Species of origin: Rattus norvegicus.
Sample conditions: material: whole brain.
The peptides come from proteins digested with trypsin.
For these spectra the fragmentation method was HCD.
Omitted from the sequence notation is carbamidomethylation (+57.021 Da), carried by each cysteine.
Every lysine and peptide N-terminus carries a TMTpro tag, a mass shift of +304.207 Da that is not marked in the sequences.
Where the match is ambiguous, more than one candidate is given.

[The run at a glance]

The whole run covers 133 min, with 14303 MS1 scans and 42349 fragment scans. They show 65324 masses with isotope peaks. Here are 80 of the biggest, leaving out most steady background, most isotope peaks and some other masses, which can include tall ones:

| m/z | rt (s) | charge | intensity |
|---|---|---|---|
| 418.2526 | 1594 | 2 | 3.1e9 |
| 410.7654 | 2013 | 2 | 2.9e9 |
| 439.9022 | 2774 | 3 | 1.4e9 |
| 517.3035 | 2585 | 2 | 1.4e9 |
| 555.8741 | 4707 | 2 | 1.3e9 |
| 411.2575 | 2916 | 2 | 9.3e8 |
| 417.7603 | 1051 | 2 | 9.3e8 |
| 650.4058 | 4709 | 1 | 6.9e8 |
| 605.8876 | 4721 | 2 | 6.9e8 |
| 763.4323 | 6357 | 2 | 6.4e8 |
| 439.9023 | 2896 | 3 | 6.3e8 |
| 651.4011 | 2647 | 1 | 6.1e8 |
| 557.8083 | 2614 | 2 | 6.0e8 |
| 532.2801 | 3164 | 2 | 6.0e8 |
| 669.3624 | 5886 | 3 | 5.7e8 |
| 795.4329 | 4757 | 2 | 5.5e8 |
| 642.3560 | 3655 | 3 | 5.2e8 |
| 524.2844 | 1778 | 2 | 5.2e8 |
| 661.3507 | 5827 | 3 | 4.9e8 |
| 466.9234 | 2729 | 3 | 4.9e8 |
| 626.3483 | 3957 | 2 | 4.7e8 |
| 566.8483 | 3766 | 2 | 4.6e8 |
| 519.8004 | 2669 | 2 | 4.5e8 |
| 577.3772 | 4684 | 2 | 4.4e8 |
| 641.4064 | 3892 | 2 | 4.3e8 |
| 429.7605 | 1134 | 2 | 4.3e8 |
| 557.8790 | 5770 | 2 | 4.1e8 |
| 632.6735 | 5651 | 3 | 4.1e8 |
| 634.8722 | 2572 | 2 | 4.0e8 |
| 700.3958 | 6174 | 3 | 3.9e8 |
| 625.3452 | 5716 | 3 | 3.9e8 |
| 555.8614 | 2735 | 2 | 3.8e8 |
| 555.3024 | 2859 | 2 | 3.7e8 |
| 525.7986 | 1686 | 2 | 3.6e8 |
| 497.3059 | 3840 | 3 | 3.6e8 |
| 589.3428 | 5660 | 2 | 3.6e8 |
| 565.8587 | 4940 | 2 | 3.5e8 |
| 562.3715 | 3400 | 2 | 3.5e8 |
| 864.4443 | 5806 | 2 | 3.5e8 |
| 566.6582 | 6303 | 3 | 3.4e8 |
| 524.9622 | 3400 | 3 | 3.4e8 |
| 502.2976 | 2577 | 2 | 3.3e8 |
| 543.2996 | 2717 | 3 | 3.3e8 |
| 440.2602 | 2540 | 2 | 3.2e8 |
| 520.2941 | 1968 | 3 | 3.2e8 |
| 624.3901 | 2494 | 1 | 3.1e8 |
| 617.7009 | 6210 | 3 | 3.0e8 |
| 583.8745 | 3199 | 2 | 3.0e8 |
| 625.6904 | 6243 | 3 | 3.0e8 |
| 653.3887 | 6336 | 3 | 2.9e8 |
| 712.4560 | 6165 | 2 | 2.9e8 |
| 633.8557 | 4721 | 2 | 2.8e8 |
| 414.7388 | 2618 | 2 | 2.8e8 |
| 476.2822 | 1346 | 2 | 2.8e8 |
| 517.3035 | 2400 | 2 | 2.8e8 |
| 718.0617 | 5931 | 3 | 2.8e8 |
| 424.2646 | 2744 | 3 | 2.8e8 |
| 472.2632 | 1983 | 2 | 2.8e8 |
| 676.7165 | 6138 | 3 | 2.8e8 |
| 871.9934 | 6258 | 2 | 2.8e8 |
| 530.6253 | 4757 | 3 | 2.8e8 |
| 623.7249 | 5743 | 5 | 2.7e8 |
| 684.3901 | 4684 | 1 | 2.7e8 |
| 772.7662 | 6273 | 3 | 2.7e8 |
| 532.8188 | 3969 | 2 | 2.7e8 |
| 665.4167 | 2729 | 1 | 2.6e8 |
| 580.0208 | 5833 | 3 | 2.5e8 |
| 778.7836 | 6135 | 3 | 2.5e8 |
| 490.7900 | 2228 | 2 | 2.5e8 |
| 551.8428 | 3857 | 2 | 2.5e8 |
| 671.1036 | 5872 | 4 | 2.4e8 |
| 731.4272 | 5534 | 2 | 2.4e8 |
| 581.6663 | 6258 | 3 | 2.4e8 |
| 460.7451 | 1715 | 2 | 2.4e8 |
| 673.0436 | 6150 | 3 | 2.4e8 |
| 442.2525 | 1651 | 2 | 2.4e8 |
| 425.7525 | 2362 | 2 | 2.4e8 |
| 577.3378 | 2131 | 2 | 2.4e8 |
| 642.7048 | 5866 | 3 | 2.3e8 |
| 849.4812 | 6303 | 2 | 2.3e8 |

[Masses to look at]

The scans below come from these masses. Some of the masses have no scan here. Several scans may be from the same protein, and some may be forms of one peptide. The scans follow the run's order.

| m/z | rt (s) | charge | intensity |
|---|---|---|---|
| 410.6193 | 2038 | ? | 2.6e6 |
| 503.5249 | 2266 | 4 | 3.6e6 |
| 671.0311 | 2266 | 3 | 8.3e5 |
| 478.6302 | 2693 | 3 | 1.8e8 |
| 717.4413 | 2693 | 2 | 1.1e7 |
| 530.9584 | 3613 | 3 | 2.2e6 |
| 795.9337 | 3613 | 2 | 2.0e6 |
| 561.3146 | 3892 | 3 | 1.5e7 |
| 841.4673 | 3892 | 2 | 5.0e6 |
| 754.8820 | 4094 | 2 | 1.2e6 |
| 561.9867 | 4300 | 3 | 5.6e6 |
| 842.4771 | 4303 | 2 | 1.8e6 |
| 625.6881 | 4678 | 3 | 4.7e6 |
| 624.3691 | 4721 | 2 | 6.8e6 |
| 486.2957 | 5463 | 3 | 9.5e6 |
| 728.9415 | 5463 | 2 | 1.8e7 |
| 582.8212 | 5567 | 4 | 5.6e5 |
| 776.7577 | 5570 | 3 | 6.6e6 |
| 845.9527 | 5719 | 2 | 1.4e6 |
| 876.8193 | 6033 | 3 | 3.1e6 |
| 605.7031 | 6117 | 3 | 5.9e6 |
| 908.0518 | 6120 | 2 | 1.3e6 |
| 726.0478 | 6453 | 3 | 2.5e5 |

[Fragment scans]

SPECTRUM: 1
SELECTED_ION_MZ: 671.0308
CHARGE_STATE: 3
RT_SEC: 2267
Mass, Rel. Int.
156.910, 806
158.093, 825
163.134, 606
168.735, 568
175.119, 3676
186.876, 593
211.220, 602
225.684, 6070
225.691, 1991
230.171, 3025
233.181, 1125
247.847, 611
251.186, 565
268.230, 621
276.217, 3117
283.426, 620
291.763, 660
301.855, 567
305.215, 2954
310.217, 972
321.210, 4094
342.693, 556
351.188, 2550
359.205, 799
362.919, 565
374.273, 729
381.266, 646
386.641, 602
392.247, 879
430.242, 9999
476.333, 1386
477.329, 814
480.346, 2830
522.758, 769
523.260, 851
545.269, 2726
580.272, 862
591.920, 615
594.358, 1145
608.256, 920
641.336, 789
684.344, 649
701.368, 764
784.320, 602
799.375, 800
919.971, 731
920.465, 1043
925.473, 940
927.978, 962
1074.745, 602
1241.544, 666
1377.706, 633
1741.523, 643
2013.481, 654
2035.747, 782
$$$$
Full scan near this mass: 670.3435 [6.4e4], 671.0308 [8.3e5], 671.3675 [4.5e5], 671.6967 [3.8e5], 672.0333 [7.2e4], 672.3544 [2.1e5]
Call: KDDEVDRDAPSR (confidence 0.99)
Identified fragments:
175.119 y_1 +R
359.205 y_3 +PS
430.242 y_4 +A
545.269 y_5 +D
701.368 y_6 +R
351.188 y_6++
522.758 y_9++ +EVD
580.272 y_10++ +D
158.093 y_1-NH3
684.344 y_6-NH3
799.375 y_7-NH3
305.215 whole tag
523.260 y_9++ 13C

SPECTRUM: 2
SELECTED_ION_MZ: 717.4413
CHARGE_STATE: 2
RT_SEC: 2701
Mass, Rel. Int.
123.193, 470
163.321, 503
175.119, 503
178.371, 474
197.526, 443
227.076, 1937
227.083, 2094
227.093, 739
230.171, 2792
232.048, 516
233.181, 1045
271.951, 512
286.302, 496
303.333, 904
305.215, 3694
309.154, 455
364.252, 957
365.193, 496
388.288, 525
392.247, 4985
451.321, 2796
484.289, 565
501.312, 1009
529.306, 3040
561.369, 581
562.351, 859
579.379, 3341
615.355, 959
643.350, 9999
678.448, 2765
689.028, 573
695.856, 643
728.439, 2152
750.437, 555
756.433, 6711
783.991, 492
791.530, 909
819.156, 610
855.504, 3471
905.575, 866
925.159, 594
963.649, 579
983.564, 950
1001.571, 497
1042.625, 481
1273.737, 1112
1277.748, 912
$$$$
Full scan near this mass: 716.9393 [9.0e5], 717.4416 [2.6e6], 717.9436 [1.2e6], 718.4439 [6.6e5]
Call: SHNIVQK (confidence 0.99)
Identified fragments:
451.321 y_1 +K
579.379 y_2 +Q
678.448 y_3 +V
791.530 y_4 +I
905.575 y_5 +N
1042.625 y_6 +H
392.247 b_1 +S
529.306 b_2 +H
643.350 b_3 +N
756.433 b_4 +I
855.504 b_5 +V
983.564 b_6 +Q
561.369 y_2-H2O
562.351 y_2-NH3
364.252 a_1
501.312 a_2
615.355 a_3
728.439 a_4
365.193 internal-HNI
305.215 whole tag

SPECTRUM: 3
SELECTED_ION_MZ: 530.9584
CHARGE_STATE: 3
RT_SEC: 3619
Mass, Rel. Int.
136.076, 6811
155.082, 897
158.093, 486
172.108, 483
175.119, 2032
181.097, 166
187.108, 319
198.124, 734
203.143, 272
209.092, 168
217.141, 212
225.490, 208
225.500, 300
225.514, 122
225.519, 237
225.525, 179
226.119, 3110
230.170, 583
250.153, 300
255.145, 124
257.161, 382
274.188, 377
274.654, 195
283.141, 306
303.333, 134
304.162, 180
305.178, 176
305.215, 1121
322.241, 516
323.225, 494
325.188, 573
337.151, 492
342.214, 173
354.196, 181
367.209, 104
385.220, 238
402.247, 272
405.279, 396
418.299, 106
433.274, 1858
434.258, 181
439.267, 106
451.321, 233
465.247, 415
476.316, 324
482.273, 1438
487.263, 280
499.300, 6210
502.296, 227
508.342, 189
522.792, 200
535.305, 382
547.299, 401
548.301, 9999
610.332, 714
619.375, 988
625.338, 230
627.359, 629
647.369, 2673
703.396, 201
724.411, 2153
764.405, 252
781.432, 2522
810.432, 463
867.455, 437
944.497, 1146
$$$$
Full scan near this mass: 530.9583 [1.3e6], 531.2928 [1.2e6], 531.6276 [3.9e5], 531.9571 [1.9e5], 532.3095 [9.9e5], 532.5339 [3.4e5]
Call: QDVYGPQPQVR (confidence 0.99)
Identified fragments:
175.119 y_1 +R
274.188 y_2 +V
402.247 y_3 +Q
499.300 y_4 +P
250.153 y_4++
627.359 y_5 +Q
724.411 y_6 +P
781.432 y_7 +G
944.497 y_8 +Y
433.274 b_1 +Q
548.301 b_2 +D
647.369 b_3 +V
810.432 b_4 +Y
867.455 b_5 +G
158.093 y_1-NH3
257.161 y_2-NH3
385.220 y_3-NH3
482.273 y_4-NH3
610.332 y_5-NH3
354.196 y_6-NH3++
764.405 y_7-NH3
405.279 a_1
619.375 a_3
155.082 internal-GP
198.124 internal-PQ-CO
226.119 internal-PQ
283.141 internal-GPQ
325.188 internal-PQV
136.076 Y immonium
305.215 whole tag

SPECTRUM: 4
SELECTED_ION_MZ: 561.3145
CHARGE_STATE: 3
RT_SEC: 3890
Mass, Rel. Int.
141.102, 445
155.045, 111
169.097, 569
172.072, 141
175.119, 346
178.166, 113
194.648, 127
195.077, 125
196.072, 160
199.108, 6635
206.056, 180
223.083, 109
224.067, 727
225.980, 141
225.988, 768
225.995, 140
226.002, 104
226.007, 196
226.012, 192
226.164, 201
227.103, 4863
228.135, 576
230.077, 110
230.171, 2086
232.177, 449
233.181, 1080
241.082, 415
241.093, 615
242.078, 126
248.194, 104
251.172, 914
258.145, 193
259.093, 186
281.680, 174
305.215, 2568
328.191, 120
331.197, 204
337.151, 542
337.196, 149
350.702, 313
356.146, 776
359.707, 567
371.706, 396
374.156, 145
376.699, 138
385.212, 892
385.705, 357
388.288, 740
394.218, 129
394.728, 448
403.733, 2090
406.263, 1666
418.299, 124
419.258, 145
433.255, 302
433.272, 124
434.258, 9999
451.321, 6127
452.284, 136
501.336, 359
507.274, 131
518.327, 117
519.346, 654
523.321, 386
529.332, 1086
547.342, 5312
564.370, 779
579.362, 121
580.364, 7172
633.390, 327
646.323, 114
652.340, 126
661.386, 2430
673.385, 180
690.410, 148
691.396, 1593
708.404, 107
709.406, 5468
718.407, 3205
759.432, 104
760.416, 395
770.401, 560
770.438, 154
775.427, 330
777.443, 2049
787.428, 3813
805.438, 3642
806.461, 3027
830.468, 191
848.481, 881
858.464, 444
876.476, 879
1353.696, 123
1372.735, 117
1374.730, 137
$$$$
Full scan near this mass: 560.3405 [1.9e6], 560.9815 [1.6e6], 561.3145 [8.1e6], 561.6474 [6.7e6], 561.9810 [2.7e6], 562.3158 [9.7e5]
Call: ELNGSAPEEK (confidence 0.99)
Identified fragments:
451.321 y_1 +K
226.164 y_1++
580.364 y_2 +E
709.406 y_3 +E
806.461 y_4 +P
403.733 y_4++
434.258 b_1 +E
547.342 b_2 +L
661.386 b_3 +N
718.407 b_4 +G
805.438 b_5 +S
876.476 b_6 +A
281.680 y_2-H2O++
691.396 y_3-H2O
394.728 y_4-H2O++
529.332 b_2-H2O
787.428 b_5-H2O
858.464 b_6-H2O
406.263 a_1
519.346 a_2
633.390 a_3
690.410 a_4
777.443 a_5
848.481 a_6
141.102 internal-AP-CO
169.097 internal-AP
172.072 internal-NG
199.108 internal-PE-CO
227.103 internal-PE
228.135 internal-LN
241.082 internal-EE-H2O
259.093 internal-EE
356.146 internal-PEE
305.215 whole tag

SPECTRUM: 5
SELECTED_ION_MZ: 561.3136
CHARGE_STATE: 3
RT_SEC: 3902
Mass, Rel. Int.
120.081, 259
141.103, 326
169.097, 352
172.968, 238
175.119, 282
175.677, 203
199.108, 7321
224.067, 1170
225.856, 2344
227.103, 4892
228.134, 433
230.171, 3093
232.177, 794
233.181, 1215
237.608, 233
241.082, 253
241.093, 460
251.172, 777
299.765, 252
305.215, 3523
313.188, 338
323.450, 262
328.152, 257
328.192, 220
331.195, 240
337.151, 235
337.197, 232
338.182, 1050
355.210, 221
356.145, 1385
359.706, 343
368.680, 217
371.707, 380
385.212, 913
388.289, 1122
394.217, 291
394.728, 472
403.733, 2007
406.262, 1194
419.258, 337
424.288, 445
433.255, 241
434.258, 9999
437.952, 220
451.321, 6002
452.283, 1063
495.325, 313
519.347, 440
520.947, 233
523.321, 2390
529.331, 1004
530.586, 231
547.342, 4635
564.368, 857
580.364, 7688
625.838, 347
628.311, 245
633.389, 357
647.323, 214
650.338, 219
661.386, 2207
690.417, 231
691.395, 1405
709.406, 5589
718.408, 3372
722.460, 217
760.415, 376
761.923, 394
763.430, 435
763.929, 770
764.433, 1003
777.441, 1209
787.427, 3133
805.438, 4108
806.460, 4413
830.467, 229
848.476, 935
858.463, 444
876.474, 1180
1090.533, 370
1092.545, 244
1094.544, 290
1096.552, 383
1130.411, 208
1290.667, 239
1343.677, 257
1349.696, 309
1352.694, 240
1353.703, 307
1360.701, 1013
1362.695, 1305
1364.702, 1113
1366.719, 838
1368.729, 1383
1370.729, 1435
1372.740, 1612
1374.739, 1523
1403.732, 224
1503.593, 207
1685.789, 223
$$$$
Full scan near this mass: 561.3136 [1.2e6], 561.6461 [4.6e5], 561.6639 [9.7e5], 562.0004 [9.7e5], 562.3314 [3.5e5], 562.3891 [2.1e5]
The same precursor as scan 4 and at about the same time. Shared peaks include that scan's b_4, b_5, b_6, y_1, y_2, y_3, y_4 and y_4++.
Call: ELNGSAPEEK (confidence 0.99)
Identified fragments:
451.321 y_1 +K
580.364 y_2 +E
709.406 y_3 +E
355.210 y_3++
806.460 y_4 +P
403.733 y_4++
434.258 b_1 +E
547.342 b_2 +L
661.386 b_3 +N
718.408 b_4 +G
805.438 b_5 +S
876.474 b_6 +A
691.395 y_3-H2O
394.728 y_4-H2O++
529.331 b_2-H2O
787.427 b_5-H2O
858.463 b_6-H2O
406.262 a_1
519.347 a_2
633.389 a_3
777.441 a_5
848.476 a_6
141.103 internal-AP-CO
169.097 internal-AP
199.108 internal-PE-CO
227.103 internal-PE
228.134 internal-LN
356.145 internal-PEE
305.215 whole tag

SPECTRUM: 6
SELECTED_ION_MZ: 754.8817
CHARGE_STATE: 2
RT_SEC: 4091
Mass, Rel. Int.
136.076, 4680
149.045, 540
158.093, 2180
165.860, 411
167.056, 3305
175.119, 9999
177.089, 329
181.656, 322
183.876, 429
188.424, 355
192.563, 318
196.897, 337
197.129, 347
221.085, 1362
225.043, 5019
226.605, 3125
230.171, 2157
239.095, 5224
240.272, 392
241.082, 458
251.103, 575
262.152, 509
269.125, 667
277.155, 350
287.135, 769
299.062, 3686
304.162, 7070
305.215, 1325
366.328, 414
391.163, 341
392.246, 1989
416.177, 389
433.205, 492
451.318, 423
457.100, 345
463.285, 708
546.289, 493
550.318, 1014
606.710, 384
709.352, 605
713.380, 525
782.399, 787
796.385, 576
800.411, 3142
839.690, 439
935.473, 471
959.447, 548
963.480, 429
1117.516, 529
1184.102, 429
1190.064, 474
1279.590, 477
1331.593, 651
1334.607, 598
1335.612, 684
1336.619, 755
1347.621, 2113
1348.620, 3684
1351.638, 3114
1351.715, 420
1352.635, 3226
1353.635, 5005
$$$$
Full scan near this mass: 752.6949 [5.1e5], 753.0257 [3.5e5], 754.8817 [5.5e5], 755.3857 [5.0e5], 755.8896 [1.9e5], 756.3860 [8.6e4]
Call: SASYSYLEER (confidence 0.99)
Identified fragments:
175.119 y_1 +R
304.162 y_2 +E
433.205 y_3 +E
546.289 y_4 +L
709.352 y_5 +Y
796.385 y_6 +S
959.447 y_7 +Y
1117.516 y_9 +AS
392.246 b_1 +S
463.285 b_2 +A
550.318 b_3 +S
713.380 b_4 +Y
800.411 b_5 +S
963.480 b_6 +Y
158.093 y_1-NH3
287.135 y_2-NH3
416.177 y_3-NH3
782.399 b_5-H2O
136.076 Y immonium
305.215 whole tag

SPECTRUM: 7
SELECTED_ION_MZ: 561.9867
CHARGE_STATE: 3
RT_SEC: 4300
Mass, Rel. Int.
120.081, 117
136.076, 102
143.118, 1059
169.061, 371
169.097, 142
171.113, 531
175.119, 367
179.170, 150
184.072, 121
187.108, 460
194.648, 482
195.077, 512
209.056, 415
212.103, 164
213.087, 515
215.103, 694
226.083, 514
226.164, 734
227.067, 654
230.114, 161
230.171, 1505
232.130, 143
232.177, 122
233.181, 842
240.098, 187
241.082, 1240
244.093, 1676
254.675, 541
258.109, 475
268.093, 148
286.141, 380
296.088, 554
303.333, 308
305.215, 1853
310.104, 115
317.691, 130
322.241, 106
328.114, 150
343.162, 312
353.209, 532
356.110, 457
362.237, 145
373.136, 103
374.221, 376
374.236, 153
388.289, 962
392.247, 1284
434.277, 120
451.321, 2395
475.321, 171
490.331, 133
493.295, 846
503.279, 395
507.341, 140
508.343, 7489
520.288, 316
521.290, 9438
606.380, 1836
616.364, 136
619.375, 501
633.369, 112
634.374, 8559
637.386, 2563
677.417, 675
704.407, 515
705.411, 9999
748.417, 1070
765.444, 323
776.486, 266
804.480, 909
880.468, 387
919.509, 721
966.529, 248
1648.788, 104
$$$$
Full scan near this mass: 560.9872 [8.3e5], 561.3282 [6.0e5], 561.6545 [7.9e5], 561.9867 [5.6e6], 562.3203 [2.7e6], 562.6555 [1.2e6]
Call: SEIAVDQEGK (confidence 0.99)
Identified fragments:
451.321 y_1 +K
226.164 y_1++
508.343 y_2 +G
254.675 y_2++
637.386 y_3 +E
765.444 y_4 +Q
880.468 y_5 +D
392.247 b_1 +S
521.290 b_2 +E
634.374 b_3 +I
705.411 b_4 +A
804.480 b_5 +V
919.509 b_6 +D
490.331 y_2-H2O
619.375 y_3-H2O
748.417 y_4-NH3
374.221 y_4-H2O++
503.279 b_2-H2O
616.364 b_3-H2O
493.295 a_2
606.380 a_3
677.417 a_4
776.486 a_5
143.118 internal-AV-CO
171.113 internal-AV
187.108 internal-VD-CO
215.103 internal-VD
230.114 internal-QE-CO
240.098 internal-QE-H2O
244.093 internal-DQ
258.109 internal-QE
286.141 internal-AVD
343.162 internal-VDQ
373.136 internal-DQE
305.215 whole tag

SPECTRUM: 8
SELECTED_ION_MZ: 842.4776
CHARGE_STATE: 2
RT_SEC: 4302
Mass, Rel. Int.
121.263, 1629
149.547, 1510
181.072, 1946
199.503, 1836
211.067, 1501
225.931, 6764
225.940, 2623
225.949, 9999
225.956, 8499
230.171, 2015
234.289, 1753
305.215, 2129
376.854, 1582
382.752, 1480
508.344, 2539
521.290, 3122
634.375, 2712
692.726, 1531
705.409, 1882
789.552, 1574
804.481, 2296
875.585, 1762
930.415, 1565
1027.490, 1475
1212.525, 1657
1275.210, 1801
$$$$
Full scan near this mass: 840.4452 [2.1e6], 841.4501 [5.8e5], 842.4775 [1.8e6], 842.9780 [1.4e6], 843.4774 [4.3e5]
The same neutral mass as scan 7, in a different charge state and at about the same time. The peaks in common include scan 7's b_2, b_3, b_4, b_5 and y_2.
Call: SEIAVDQEGK (confidence 0.99)
Identified fragments:
508.344 y_2 +GK
521.290 b_2 +SE
634.375 b_3 +I
705.409 b_4 +A
804.481 b_5 +V
305.215 whole tag

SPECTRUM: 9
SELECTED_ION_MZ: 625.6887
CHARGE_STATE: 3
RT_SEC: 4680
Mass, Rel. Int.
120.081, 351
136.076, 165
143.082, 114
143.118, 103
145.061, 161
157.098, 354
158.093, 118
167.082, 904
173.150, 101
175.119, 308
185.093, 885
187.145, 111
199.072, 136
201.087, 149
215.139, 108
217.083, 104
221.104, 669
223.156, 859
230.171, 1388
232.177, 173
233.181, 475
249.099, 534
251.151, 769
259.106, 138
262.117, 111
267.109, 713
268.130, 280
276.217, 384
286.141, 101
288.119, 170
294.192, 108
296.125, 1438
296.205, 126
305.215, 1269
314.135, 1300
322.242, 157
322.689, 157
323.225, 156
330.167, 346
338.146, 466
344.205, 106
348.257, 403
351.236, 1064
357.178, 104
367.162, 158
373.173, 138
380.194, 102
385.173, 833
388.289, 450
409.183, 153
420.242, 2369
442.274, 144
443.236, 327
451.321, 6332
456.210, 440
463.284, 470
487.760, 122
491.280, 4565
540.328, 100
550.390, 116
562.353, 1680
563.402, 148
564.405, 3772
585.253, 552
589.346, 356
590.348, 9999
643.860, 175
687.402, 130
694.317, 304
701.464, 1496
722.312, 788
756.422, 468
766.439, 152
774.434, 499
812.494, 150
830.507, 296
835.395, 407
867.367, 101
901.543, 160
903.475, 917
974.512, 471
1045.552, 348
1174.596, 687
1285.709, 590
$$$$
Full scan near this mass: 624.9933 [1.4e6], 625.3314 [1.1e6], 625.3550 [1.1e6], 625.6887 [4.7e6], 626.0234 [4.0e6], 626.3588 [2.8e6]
Call: DAVPSEAAEHLK (confidence 0.99)
Identified fragments:
451.321 y_1 +K
564.405 y_2 +L
701.464 y_3 +H
351.236 y_3++
830.507 y_4 +E
901.543 y_5 +A
1285.709 y_9
420.242 b_1 +D
491.280 b_2 +A
590.348 b_3 +V
687.402 b_4 +P
774.434 b_5 +S
903.475 b_6 +E
974.512 b_7 +A
1045.552 b_8 +A
1174.596 b_9 +E
812.494 y_4-H2O
442.274 y_5-H2O++
756.422 b_5-H2O
463.284 a_2
562.353 a_3
143.082 internal-AA
157.098 internal-PS-CO
167.082 internal-PS-H2O
185.093 internal-PS
199.072 internal-SE-H2O
201.087 internal-EA
217.083 internal-SE
223.156 internal-HL-CO
249.099 internal-EH-H2O
251.151 internal-HL
267.109 internal-EH
288.119 internal-SEA
296.125 internal-PSE-H2O
314.135 internal-PSE
338.146 internal-AEH
380.194 internal-EHL
385.173 internal-PSEA
409.183 internal-AAEH
456.210 internal-PSEAA
585.253 internal-PSEAAE
305.215 whole tag

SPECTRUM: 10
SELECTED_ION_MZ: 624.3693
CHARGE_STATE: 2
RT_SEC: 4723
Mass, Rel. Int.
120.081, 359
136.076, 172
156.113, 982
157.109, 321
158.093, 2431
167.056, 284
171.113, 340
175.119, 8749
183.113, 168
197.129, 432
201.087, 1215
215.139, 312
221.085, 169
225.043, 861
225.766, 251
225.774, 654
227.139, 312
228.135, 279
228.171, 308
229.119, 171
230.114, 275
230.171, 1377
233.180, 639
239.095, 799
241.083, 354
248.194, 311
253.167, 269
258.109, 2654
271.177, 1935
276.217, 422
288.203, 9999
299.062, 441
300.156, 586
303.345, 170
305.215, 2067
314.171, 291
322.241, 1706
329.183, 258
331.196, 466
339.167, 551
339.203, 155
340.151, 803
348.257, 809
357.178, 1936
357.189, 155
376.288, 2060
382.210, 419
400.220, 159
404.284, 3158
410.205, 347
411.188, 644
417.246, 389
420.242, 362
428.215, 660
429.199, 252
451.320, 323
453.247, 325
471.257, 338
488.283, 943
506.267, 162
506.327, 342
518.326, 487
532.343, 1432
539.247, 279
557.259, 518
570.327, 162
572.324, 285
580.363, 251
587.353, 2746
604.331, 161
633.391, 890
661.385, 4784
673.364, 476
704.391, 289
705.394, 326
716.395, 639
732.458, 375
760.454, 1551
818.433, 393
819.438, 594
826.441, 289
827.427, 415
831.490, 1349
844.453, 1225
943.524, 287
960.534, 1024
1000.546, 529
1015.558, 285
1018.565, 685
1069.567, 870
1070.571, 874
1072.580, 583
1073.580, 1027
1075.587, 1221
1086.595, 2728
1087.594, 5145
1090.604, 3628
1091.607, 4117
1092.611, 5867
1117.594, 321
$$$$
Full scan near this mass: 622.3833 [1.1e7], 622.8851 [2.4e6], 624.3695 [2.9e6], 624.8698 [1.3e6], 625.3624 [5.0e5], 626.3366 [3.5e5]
Call: VQEVAELR (confidence 0.99)
Identified fragments:
175.119 y_1 +R
288.203 y_2 +L
417.246 y_3 +E
488.283 y_4 +A
587.353 y_5 +V
716.395 y_6 +E
844.453 y_7 +Q
404.284 b_1 +V
532.343 b_2 +Q
661.385 b_3 +E
760.454 b_4 +V
831.490 b_5 +A
960.534 b_6 +E
157.109 y_1-H2O
158.093 y_1-NH3
271.177 y_2-NH3
400.220 y_3-NH3
471.257 y_4-NH3
570.327 y_5-NH3
826.441 y_7-H2O
827.427 y_7-NH3
376.288 a_1
633.391 a_3
732.458 a_4
171.113 internal-VA
201.087 internal-AE
229.119 internal-EV
230.114 internal-QE-CO
258.109 internal-QE
300.156 internal-EVA
314.171 internal-AEL
339.167 internal-QEV-H2O
357.178 internal-QEV
428.215 internal-QEVA
429.199 internal-EVAE
305.215 whole tag

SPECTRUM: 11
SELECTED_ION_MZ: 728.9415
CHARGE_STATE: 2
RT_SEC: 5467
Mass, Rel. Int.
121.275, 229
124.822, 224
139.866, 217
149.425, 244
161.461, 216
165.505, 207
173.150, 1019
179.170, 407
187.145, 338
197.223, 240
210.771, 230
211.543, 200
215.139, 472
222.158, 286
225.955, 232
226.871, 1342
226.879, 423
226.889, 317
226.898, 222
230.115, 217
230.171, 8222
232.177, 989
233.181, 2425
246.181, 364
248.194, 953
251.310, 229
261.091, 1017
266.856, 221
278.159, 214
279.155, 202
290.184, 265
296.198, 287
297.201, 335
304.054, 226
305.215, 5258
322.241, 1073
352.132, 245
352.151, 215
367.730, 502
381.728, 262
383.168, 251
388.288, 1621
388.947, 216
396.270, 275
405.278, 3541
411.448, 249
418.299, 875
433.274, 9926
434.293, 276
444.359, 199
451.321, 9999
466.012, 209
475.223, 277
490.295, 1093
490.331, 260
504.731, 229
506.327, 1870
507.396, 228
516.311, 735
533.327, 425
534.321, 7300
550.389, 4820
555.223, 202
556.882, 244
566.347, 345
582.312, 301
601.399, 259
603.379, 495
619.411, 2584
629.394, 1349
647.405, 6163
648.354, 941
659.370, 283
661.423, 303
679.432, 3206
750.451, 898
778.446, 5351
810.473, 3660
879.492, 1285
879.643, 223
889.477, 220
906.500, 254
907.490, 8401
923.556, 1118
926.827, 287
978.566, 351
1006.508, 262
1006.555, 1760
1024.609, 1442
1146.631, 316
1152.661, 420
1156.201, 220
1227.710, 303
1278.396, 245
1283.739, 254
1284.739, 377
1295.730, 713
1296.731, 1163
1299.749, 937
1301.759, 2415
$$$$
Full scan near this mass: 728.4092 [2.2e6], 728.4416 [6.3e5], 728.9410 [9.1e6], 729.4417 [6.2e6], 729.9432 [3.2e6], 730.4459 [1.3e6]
Call: QTLMEVK (confidence 0.98)
Identified fragments:
451.321 y_1 +K
550.389 y_2 +V
679.432 y_3 +E
810.473 y_4 +M
923.556 y_5 +L
1024.609 y_6 +T
433.274 b_1 +Q
534.321 b_2 +T
647.405 b_3 +L
778.446 b_4 +M
907.490 b_5 +E
1006.555 b_6 +V
434.293 y_1-NH3
661.423 y_3-H2O
516.311 b_2-H2O
629.394 b_3-H2O
889.477 b_5-H2O
405.278 a_1
506.327 a_2
619.411 a_3
750.451 a_4
879.492 a_5
978.566 a_6
187.145 internal-TL-CO
215.139 internal-TL
261.091 internal-ME
475.223 internal-TLME
305.215 whole tag

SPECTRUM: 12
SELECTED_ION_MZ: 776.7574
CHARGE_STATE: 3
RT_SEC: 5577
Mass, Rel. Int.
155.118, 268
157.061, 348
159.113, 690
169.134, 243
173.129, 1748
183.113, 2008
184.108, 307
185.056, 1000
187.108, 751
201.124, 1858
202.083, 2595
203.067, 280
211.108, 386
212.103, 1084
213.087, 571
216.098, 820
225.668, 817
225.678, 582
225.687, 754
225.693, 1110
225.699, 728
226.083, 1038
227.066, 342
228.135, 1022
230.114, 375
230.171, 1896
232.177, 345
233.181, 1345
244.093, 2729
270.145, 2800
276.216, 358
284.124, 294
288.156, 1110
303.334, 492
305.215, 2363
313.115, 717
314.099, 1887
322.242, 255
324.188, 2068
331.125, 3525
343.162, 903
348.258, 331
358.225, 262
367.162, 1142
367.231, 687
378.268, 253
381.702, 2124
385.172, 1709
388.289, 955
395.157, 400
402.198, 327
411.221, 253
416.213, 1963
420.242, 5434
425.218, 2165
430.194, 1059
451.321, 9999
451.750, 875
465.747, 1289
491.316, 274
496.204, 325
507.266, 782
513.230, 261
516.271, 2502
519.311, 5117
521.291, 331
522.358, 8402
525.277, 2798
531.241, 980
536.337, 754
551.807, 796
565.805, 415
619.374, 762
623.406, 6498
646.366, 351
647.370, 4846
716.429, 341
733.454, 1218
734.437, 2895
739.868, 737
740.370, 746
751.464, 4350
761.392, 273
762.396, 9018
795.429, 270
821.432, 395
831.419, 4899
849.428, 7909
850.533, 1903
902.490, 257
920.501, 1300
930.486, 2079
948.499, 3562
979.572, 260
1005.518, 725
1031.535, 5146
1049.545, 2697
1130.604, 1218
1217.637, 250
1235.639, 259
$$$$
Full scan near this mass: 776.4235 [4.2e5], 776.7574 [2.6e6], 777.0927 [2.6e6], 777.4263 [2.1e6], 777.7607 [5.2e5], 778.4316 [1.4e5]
Call: DVQDSVTVSNEVQTAK (confidence 0.99)
Identified fragments:
451.321 y_1 +K
522.358 y_2 +A
623.406 y_3 +T
751.464 y_4 +Q
850.533 y_5 +V
979.572 y_6 +E
420.242 b_1 +D
519.311 b_2 +V
647.370 b_3 +Q
762.396 b_4 +D
849.428 b_5 +S
948.499 b_6 +V
1049.545 b_7 +T
1235.639 b_9 +VS
733.454 y_4-H2O
734.437 y_4-NH3
367.231 y_4-H2O++
831.419 b_5-H2O
930.486 b_6-H2O
1031.535 b_7-H2O
1130.604 b_8-H2O
1217.637 b_9-H2O
491.316 a_2
619.374 a_3
821.432 a_5
920.501 a_6
159.113 internal-SV-CO
173.129 internal-VT-CO
183.113 internal-VT-H2O
185.056 internal-DS-H2O
187.108 internal-SV
201.124 internal-VT
202.083 internal-SN
203.067 internal-DS
212.103 internal-QT-H2O
216.098 internal-QD-CO
228.135 internal-VQ
230.114 internal-QT
244.093 internal-QD
270.145 internal-SVT-H2O
288.156 internal-SVT
313.115 internal-QDS-H2O
331.125 internal-QDS
343.162 internal-VQD
402.198 internal-TVSN
430.194 internal-VQDS
305.215 whole tag

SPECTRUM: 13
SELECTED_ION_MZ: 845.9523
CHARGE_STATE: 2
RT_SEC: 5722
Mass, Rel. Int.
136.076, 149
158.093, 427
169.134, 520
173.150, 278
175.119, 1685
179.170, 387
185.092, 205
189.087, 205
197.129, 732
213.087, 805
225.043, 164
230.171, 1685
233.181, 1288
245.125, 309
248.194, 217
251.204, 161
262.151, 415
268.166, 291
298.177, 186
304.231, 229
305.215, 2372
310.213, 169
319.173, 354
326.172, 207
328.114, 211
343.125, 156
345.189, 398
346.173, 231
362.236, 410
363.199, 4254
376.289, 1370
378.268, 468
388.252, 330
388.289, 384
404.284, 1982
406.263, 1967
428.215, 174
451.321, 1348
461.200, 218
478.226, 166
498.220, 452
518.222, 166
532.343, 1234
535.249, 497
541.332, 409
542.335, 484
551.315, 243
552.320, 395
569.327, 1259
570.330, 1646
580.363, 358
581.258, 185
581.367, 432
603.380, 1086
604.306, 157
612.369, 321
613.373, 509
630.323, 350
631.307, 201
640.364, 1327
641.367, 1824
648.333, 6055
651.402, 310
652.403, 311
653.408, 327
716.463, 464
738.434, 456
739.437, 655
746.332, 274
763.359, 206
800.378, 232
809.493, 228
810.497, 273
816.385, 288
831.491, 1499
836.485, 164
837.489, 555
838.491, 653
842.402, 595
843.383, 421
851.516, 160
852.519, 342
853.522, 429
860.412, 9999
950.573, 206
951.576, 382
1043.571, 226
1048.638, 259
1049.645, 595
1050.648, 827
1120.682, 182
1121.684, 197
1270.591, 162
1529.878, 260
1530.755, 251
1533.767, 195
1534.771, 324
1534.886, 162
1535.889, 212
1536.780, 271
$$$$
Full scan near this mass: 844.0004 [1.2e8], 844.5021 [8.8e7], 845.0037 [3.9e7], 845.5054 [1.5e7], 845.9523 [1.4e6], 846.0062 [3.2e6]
Call: VQALDPDIGDTSR (confidence 0.99)
Identified fragments:
175.119 y_1 +R
262.151 y_2 +S
363.199 y_3 +T
478.226 y_4 +D
535.249 y_5 +G
648.333 y_6 +I
763.359 y_7 +D
860.412 y_8 +P
404.284 b_1 +V
532.343 b_2 +Q
603.380 b_3 +A
716.463 b_4 +L
831.491 b_5 +D
1043.571 b_7 +PD
158.093 y_1-NH3
245.125 y_2-NH3
345.189 y_3-H2O
346.173 y_3-NH3
461.200 y_4-NH3
518.222 y_5-NH3
630.323 y_6-H2O
631.307 y_6-NH3
746.332 y_7-NH3
842.402 y_8-H2O
843.383 y_8-NH3
1270.591 y_12-NH3
376.289 a_1
185.092 internal-DP-CO
189.087 internal-TS
213.087 internal-DP
326.172 internal-LDP
328.114 internal-DPD
428.215 internal-QALD
498.220 internal-PDIGD
305.215 whole tag

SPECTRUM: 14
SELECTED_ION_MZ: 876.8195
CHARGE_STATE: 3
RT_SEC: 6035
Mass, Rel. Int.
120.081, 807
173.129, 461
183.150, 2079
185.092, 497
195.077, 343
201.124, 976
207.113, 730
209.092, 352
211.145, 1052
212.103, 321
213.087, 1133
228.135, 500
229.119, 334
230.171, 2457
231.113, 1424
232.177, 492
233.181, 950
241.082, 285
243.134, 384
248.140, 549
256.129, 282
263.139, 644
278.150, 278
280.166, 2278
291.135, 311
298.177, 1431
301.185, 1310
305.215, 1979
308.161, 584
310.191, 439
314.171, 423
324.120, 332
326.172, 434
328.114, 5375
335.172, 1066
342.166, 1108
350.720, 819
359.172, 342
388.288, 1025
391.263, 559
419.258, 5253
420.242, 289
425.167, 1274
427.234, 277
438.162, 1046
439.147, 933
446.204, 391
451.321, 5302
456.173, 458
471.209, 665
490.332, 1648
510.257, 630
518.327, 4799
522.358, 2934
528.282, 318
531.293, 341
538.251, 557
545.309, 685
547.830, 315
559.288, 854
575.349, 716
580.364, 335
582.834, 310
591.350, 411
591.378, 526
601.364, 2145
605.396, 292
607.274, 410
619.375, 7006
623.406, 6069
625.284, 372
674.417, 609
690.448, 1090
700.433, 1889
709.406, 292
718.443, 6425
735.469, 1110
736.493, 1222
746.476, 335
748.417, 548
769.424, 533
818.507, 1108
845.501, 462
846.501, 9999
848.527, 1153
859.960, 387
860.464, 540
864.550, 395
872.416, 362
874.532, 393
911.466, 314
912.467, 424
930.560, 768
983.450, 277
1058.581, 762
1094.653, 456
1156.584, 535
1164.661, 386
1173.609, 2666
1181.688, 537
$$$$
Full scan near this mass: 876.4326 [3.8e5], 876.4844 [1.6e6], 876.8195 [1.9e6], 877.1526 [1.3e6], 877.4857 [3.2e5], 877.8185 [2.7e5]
Call: NVTVQPDDPISFM[Oxidation]QLTAK (confidence 0.90)
Identified fragments:
451.321 y_1 +K
522.358 y_2 +A
623.406 y_3 +T
736.493 y_4 +L
864.550 y_5 +Q
419.258 b_1 +N
518.327 b_2 +V
619.375 b_3 +T
718.443 b_4 +V
846.501 b_5 +Q
1058.581 b_7 +PD
1173.609 b_8 +D
605.396 y_3-H2O
1094.653 y_7-CH4SO
1181.688 y_8-CH4SO
601.364 b_3-H2O
700.433 b_4-H2O
1156.584 b_8-NH3
391.263 a_1
490.332 a_2
591.378 a_3
690.448 a_4
818.507 a_5
173.129 internal-VT-CO
183.150 internal-PI-CO
185.092 internal-PD-CO
201.124 internal-VT
211.145 internal-PI
213.087 internal-PD
228.135 internal-VQ
280.166 internal-PIS-H2O
298.177 internal-PIS
326.172 internal-DPI
328.114 internal-PDD
425.167 internal-PDDP
456.173 internal-QPDD
538.251 internal-PDDPI
625.284 internal-PDDPIS
120.081 F immonium
305.215 whole tag

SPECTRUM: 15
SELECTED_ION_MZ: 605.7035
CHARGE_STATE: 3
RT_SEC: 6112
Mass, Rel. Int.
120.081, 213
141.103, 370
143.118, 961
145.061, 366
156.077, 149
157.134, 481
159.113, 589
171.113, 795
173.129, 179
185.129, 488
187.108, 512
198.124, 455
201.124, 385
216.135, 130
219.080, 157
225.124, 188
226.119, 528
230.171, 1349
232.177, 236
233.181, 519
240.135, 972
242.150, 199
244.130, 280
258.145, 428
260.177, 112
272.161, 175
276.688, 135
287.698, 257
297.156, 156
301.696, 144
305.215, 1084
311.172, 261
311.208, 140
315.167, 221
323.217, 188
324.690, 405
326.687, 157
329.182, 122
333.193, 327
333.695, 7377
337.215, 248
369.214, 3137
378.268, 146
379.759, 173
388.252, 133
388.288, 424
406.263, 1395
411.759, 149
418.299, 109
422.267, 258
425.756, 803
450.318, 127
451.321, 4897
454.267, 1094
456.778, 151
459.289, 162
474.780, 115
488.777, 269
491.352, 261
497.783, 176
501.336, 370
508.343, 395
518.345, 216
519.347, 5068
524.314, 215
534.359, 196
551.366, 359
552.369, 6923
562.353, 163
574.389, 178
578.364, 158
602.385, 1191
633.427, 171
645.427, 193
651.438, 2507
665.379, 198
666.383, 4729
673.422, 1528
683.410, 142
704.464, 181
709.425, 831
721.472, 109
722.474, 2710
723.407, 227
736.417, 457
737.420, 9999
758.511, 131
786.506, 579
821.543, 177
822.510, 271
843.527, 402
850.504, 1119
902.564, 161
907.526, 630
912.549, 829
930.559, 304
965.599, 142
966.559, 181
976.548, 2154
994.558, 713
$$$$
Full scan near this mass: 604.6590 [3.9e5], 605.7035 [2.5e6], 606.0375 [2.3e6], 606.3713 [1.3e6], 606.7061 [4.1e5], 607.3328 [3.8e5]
Call: TLM[Oxidation]ALGSVAVTK (confidence 0.99)
Identified fragments:
451.321 y_1 +K
552.369 y_2 +T
276.688 y_2++
651.438 y_3 +V
722.474 y_4 +A
821.543 y_5 +V
965.599 y_7 +GS
406.263 b_1 +T
519.347 b_2 +L
666.383 b_3 +M[Oxidation]
737.420 b_4 +A
850.504 b_5 +L
907.526 b_6 +G
994.558 b_7 +S
534.359 y_2-H2O
633.427 y_3-H2O
704.464 y_4-H2O
501.336 b_2-H2O
602.385 b_3-CH4SO
673.422 b_4-CH4SO
786.506 b_5-CH4SO
843.527 b_6-CH4SO
930.559 b_7-CH4SO
976.548 b_7-H2O
378.268 a_1
491.352 a_2
709.425 a_4
822.510 a_5
966.559 a_7
143.118 internal-LG-CO
145.061 internal-GS
157.134 internal-AL-CO
159.113 internal-SV-CO
171.113 internal-LG
173.129 internal-VT-CO
185.129 internal-AL
187.108 internal-SV
201.124 internal-VT
219.080 internal-M[Oxidation]A
226.119 internal-GSV-H2O
240.135 internal-LGS-H2O
242.150 internal-ALG
244.130 internal-GSV
258.145 internal-LGS
272.161 internal-AVT
315.167 internal-GSVA
329.182 internal-ALGS
305.215 whole tag

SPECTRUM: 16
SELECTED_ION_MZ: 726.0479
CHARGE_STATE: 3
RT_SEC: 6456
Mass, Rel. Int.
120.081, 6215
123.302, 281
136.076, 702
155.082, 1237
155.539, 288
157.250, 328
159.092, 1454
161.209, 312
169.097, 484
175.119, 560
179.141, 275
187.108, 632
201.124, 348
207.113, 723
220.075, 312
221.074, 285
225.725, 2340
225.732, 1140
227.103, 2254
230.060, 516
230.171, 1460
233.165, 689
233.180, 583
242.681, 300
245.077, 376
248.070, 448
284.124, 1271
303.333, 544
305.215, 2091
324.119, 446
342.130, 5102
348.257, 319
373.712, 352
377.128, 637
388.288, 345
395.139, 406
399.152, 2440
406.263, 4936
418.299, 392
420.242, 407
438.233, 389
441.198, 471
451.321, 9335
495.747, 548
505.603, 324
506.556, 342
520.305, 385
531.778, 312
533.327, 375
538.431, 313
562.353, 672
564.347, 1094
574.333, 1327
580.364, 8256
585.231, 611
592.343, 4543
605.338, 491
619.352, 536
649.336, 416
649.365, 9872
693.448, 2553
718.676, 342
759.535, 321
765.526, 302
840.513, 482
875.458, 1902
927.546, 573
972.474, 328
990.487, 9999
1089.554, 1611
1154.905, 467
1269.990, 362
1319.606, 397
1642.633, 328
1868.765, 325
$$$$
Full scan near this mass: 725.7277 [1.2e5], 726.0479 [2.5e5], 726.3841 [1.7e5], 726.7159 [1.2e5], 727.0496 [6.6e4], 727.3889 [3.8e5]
Call: TWGPEDVCSFLEK (confidence 0.99)
Identified fragments:
451.321 y_1 +K
580.364 y_2 +E
693.448 y_3 +L
840.513 y_4 +F
927.546 y_5 +S
406.263 b_1 +T
592.343 b_2 +W
649.365 b_3 +G
875.458 b_5 +PE
990.487 b_6 +D
1089.554 b_7 +V
562.353 y_2-H2O
574.333 b_2-H2O
972.474 b_6-H2O
564.347 a_2
155.082 internal-GP
220.075 internal-CS-CO
227.103 internal-PE
230.060 internal-CS-H2O
245.077 internal-ED
248.070 internal-CS
284.124 internal-GPE
324.119 internal-PED-H2O
342.130 internal-PED
377.128 internal-CSF-H2O
395.139 internal-CSF
399.152 internal-GPED
441.198 internal-PEDV
120.081 F immonium
159.092 W immonium
305.215 whole tag

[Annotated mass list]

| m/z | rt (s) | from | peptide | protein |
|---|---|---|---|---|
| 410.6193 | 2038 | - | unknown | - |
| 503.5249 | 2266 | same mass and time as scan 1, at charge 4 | KDDEVDRDAPSR | Itpr1 |
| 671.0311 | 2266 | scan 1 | KDDEVDRDAPSR | Itpr1 |
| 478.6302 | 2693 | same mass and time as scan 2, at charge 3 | SHNIVQK | Itpr1 |
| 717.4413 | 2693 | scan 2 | SHNIVQK | Itpr1 |
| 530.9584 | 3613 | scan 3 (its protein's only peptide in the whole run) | QDVYGPQPQVR | Ctnnd1 (rests on one peptide) |
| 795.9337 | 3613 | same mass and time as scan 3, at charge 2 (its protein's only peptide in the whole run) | QDVYGPQPQVR | Ctnnd1 (rests on one peptide) |
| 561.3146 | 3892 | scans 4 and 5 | ELNGSAPEEK | Plaa |
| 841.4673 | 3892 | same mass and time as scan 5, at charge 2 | ELNGSAPEEK | Plaa |
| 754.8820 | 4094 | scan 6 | SASYSYLEER | Ppp1r12a |
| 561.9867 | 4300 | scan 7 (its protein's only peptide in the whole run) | SEIAVDQEGK | Rin1 (rests on one peptide) |
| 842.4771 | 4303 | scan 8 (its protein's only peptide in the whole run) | SEIAVDQEGK | Rin1 (rests on one peptide) |
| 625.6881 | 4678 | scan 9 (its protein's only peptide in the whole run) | DAVPSEAAEHLK | Lyst (rests on one peptide) |
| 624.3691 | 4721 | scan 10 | VQEVAELR | Clip1 |
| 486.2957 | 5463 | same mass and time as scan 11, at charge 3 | QTLMEVK | Hk1 |
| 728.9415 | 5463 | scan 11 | QTLMEVK | Hk1 |
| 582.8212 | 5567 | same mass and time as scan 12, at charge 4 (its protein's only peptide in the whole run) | DVQDSVTVSNEVQTAK | Capza1 (rests on one peptide) |
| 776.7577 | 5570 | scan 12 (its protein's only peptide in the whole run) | DVQDSVTVSNEVQTAK | Capza1 (rests on one peptide) |
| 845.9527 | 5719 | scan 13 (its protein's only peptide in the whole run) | VQALDPDIGDTSR | Fat2 (rests on one peptide) |
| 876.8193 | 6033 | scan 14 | NVTVQPDDPISFM[Oxidation]QLTAK | Copb1 |
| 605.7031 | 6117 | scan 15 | TLM[Oxidation]ALGSVAVTK | Tagln3 |
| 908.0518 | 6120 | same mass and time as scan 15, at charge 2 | TLM[Oxidation]ALGSVAVTK | Tagln3 |
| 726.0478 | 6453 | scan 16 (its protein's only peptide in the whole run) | TWGPEDVCSFLEK | Samhd1 (rests on one peptide) |

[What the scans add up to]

- Scans 1 and 2: 2 peptides of Inositol 1,4,5-trisphosphate-gated calcium channel ITPR1 (Itpr1, P29994). These scans cover residues 1566-1572 and 1887-1898 of its 2750 residues.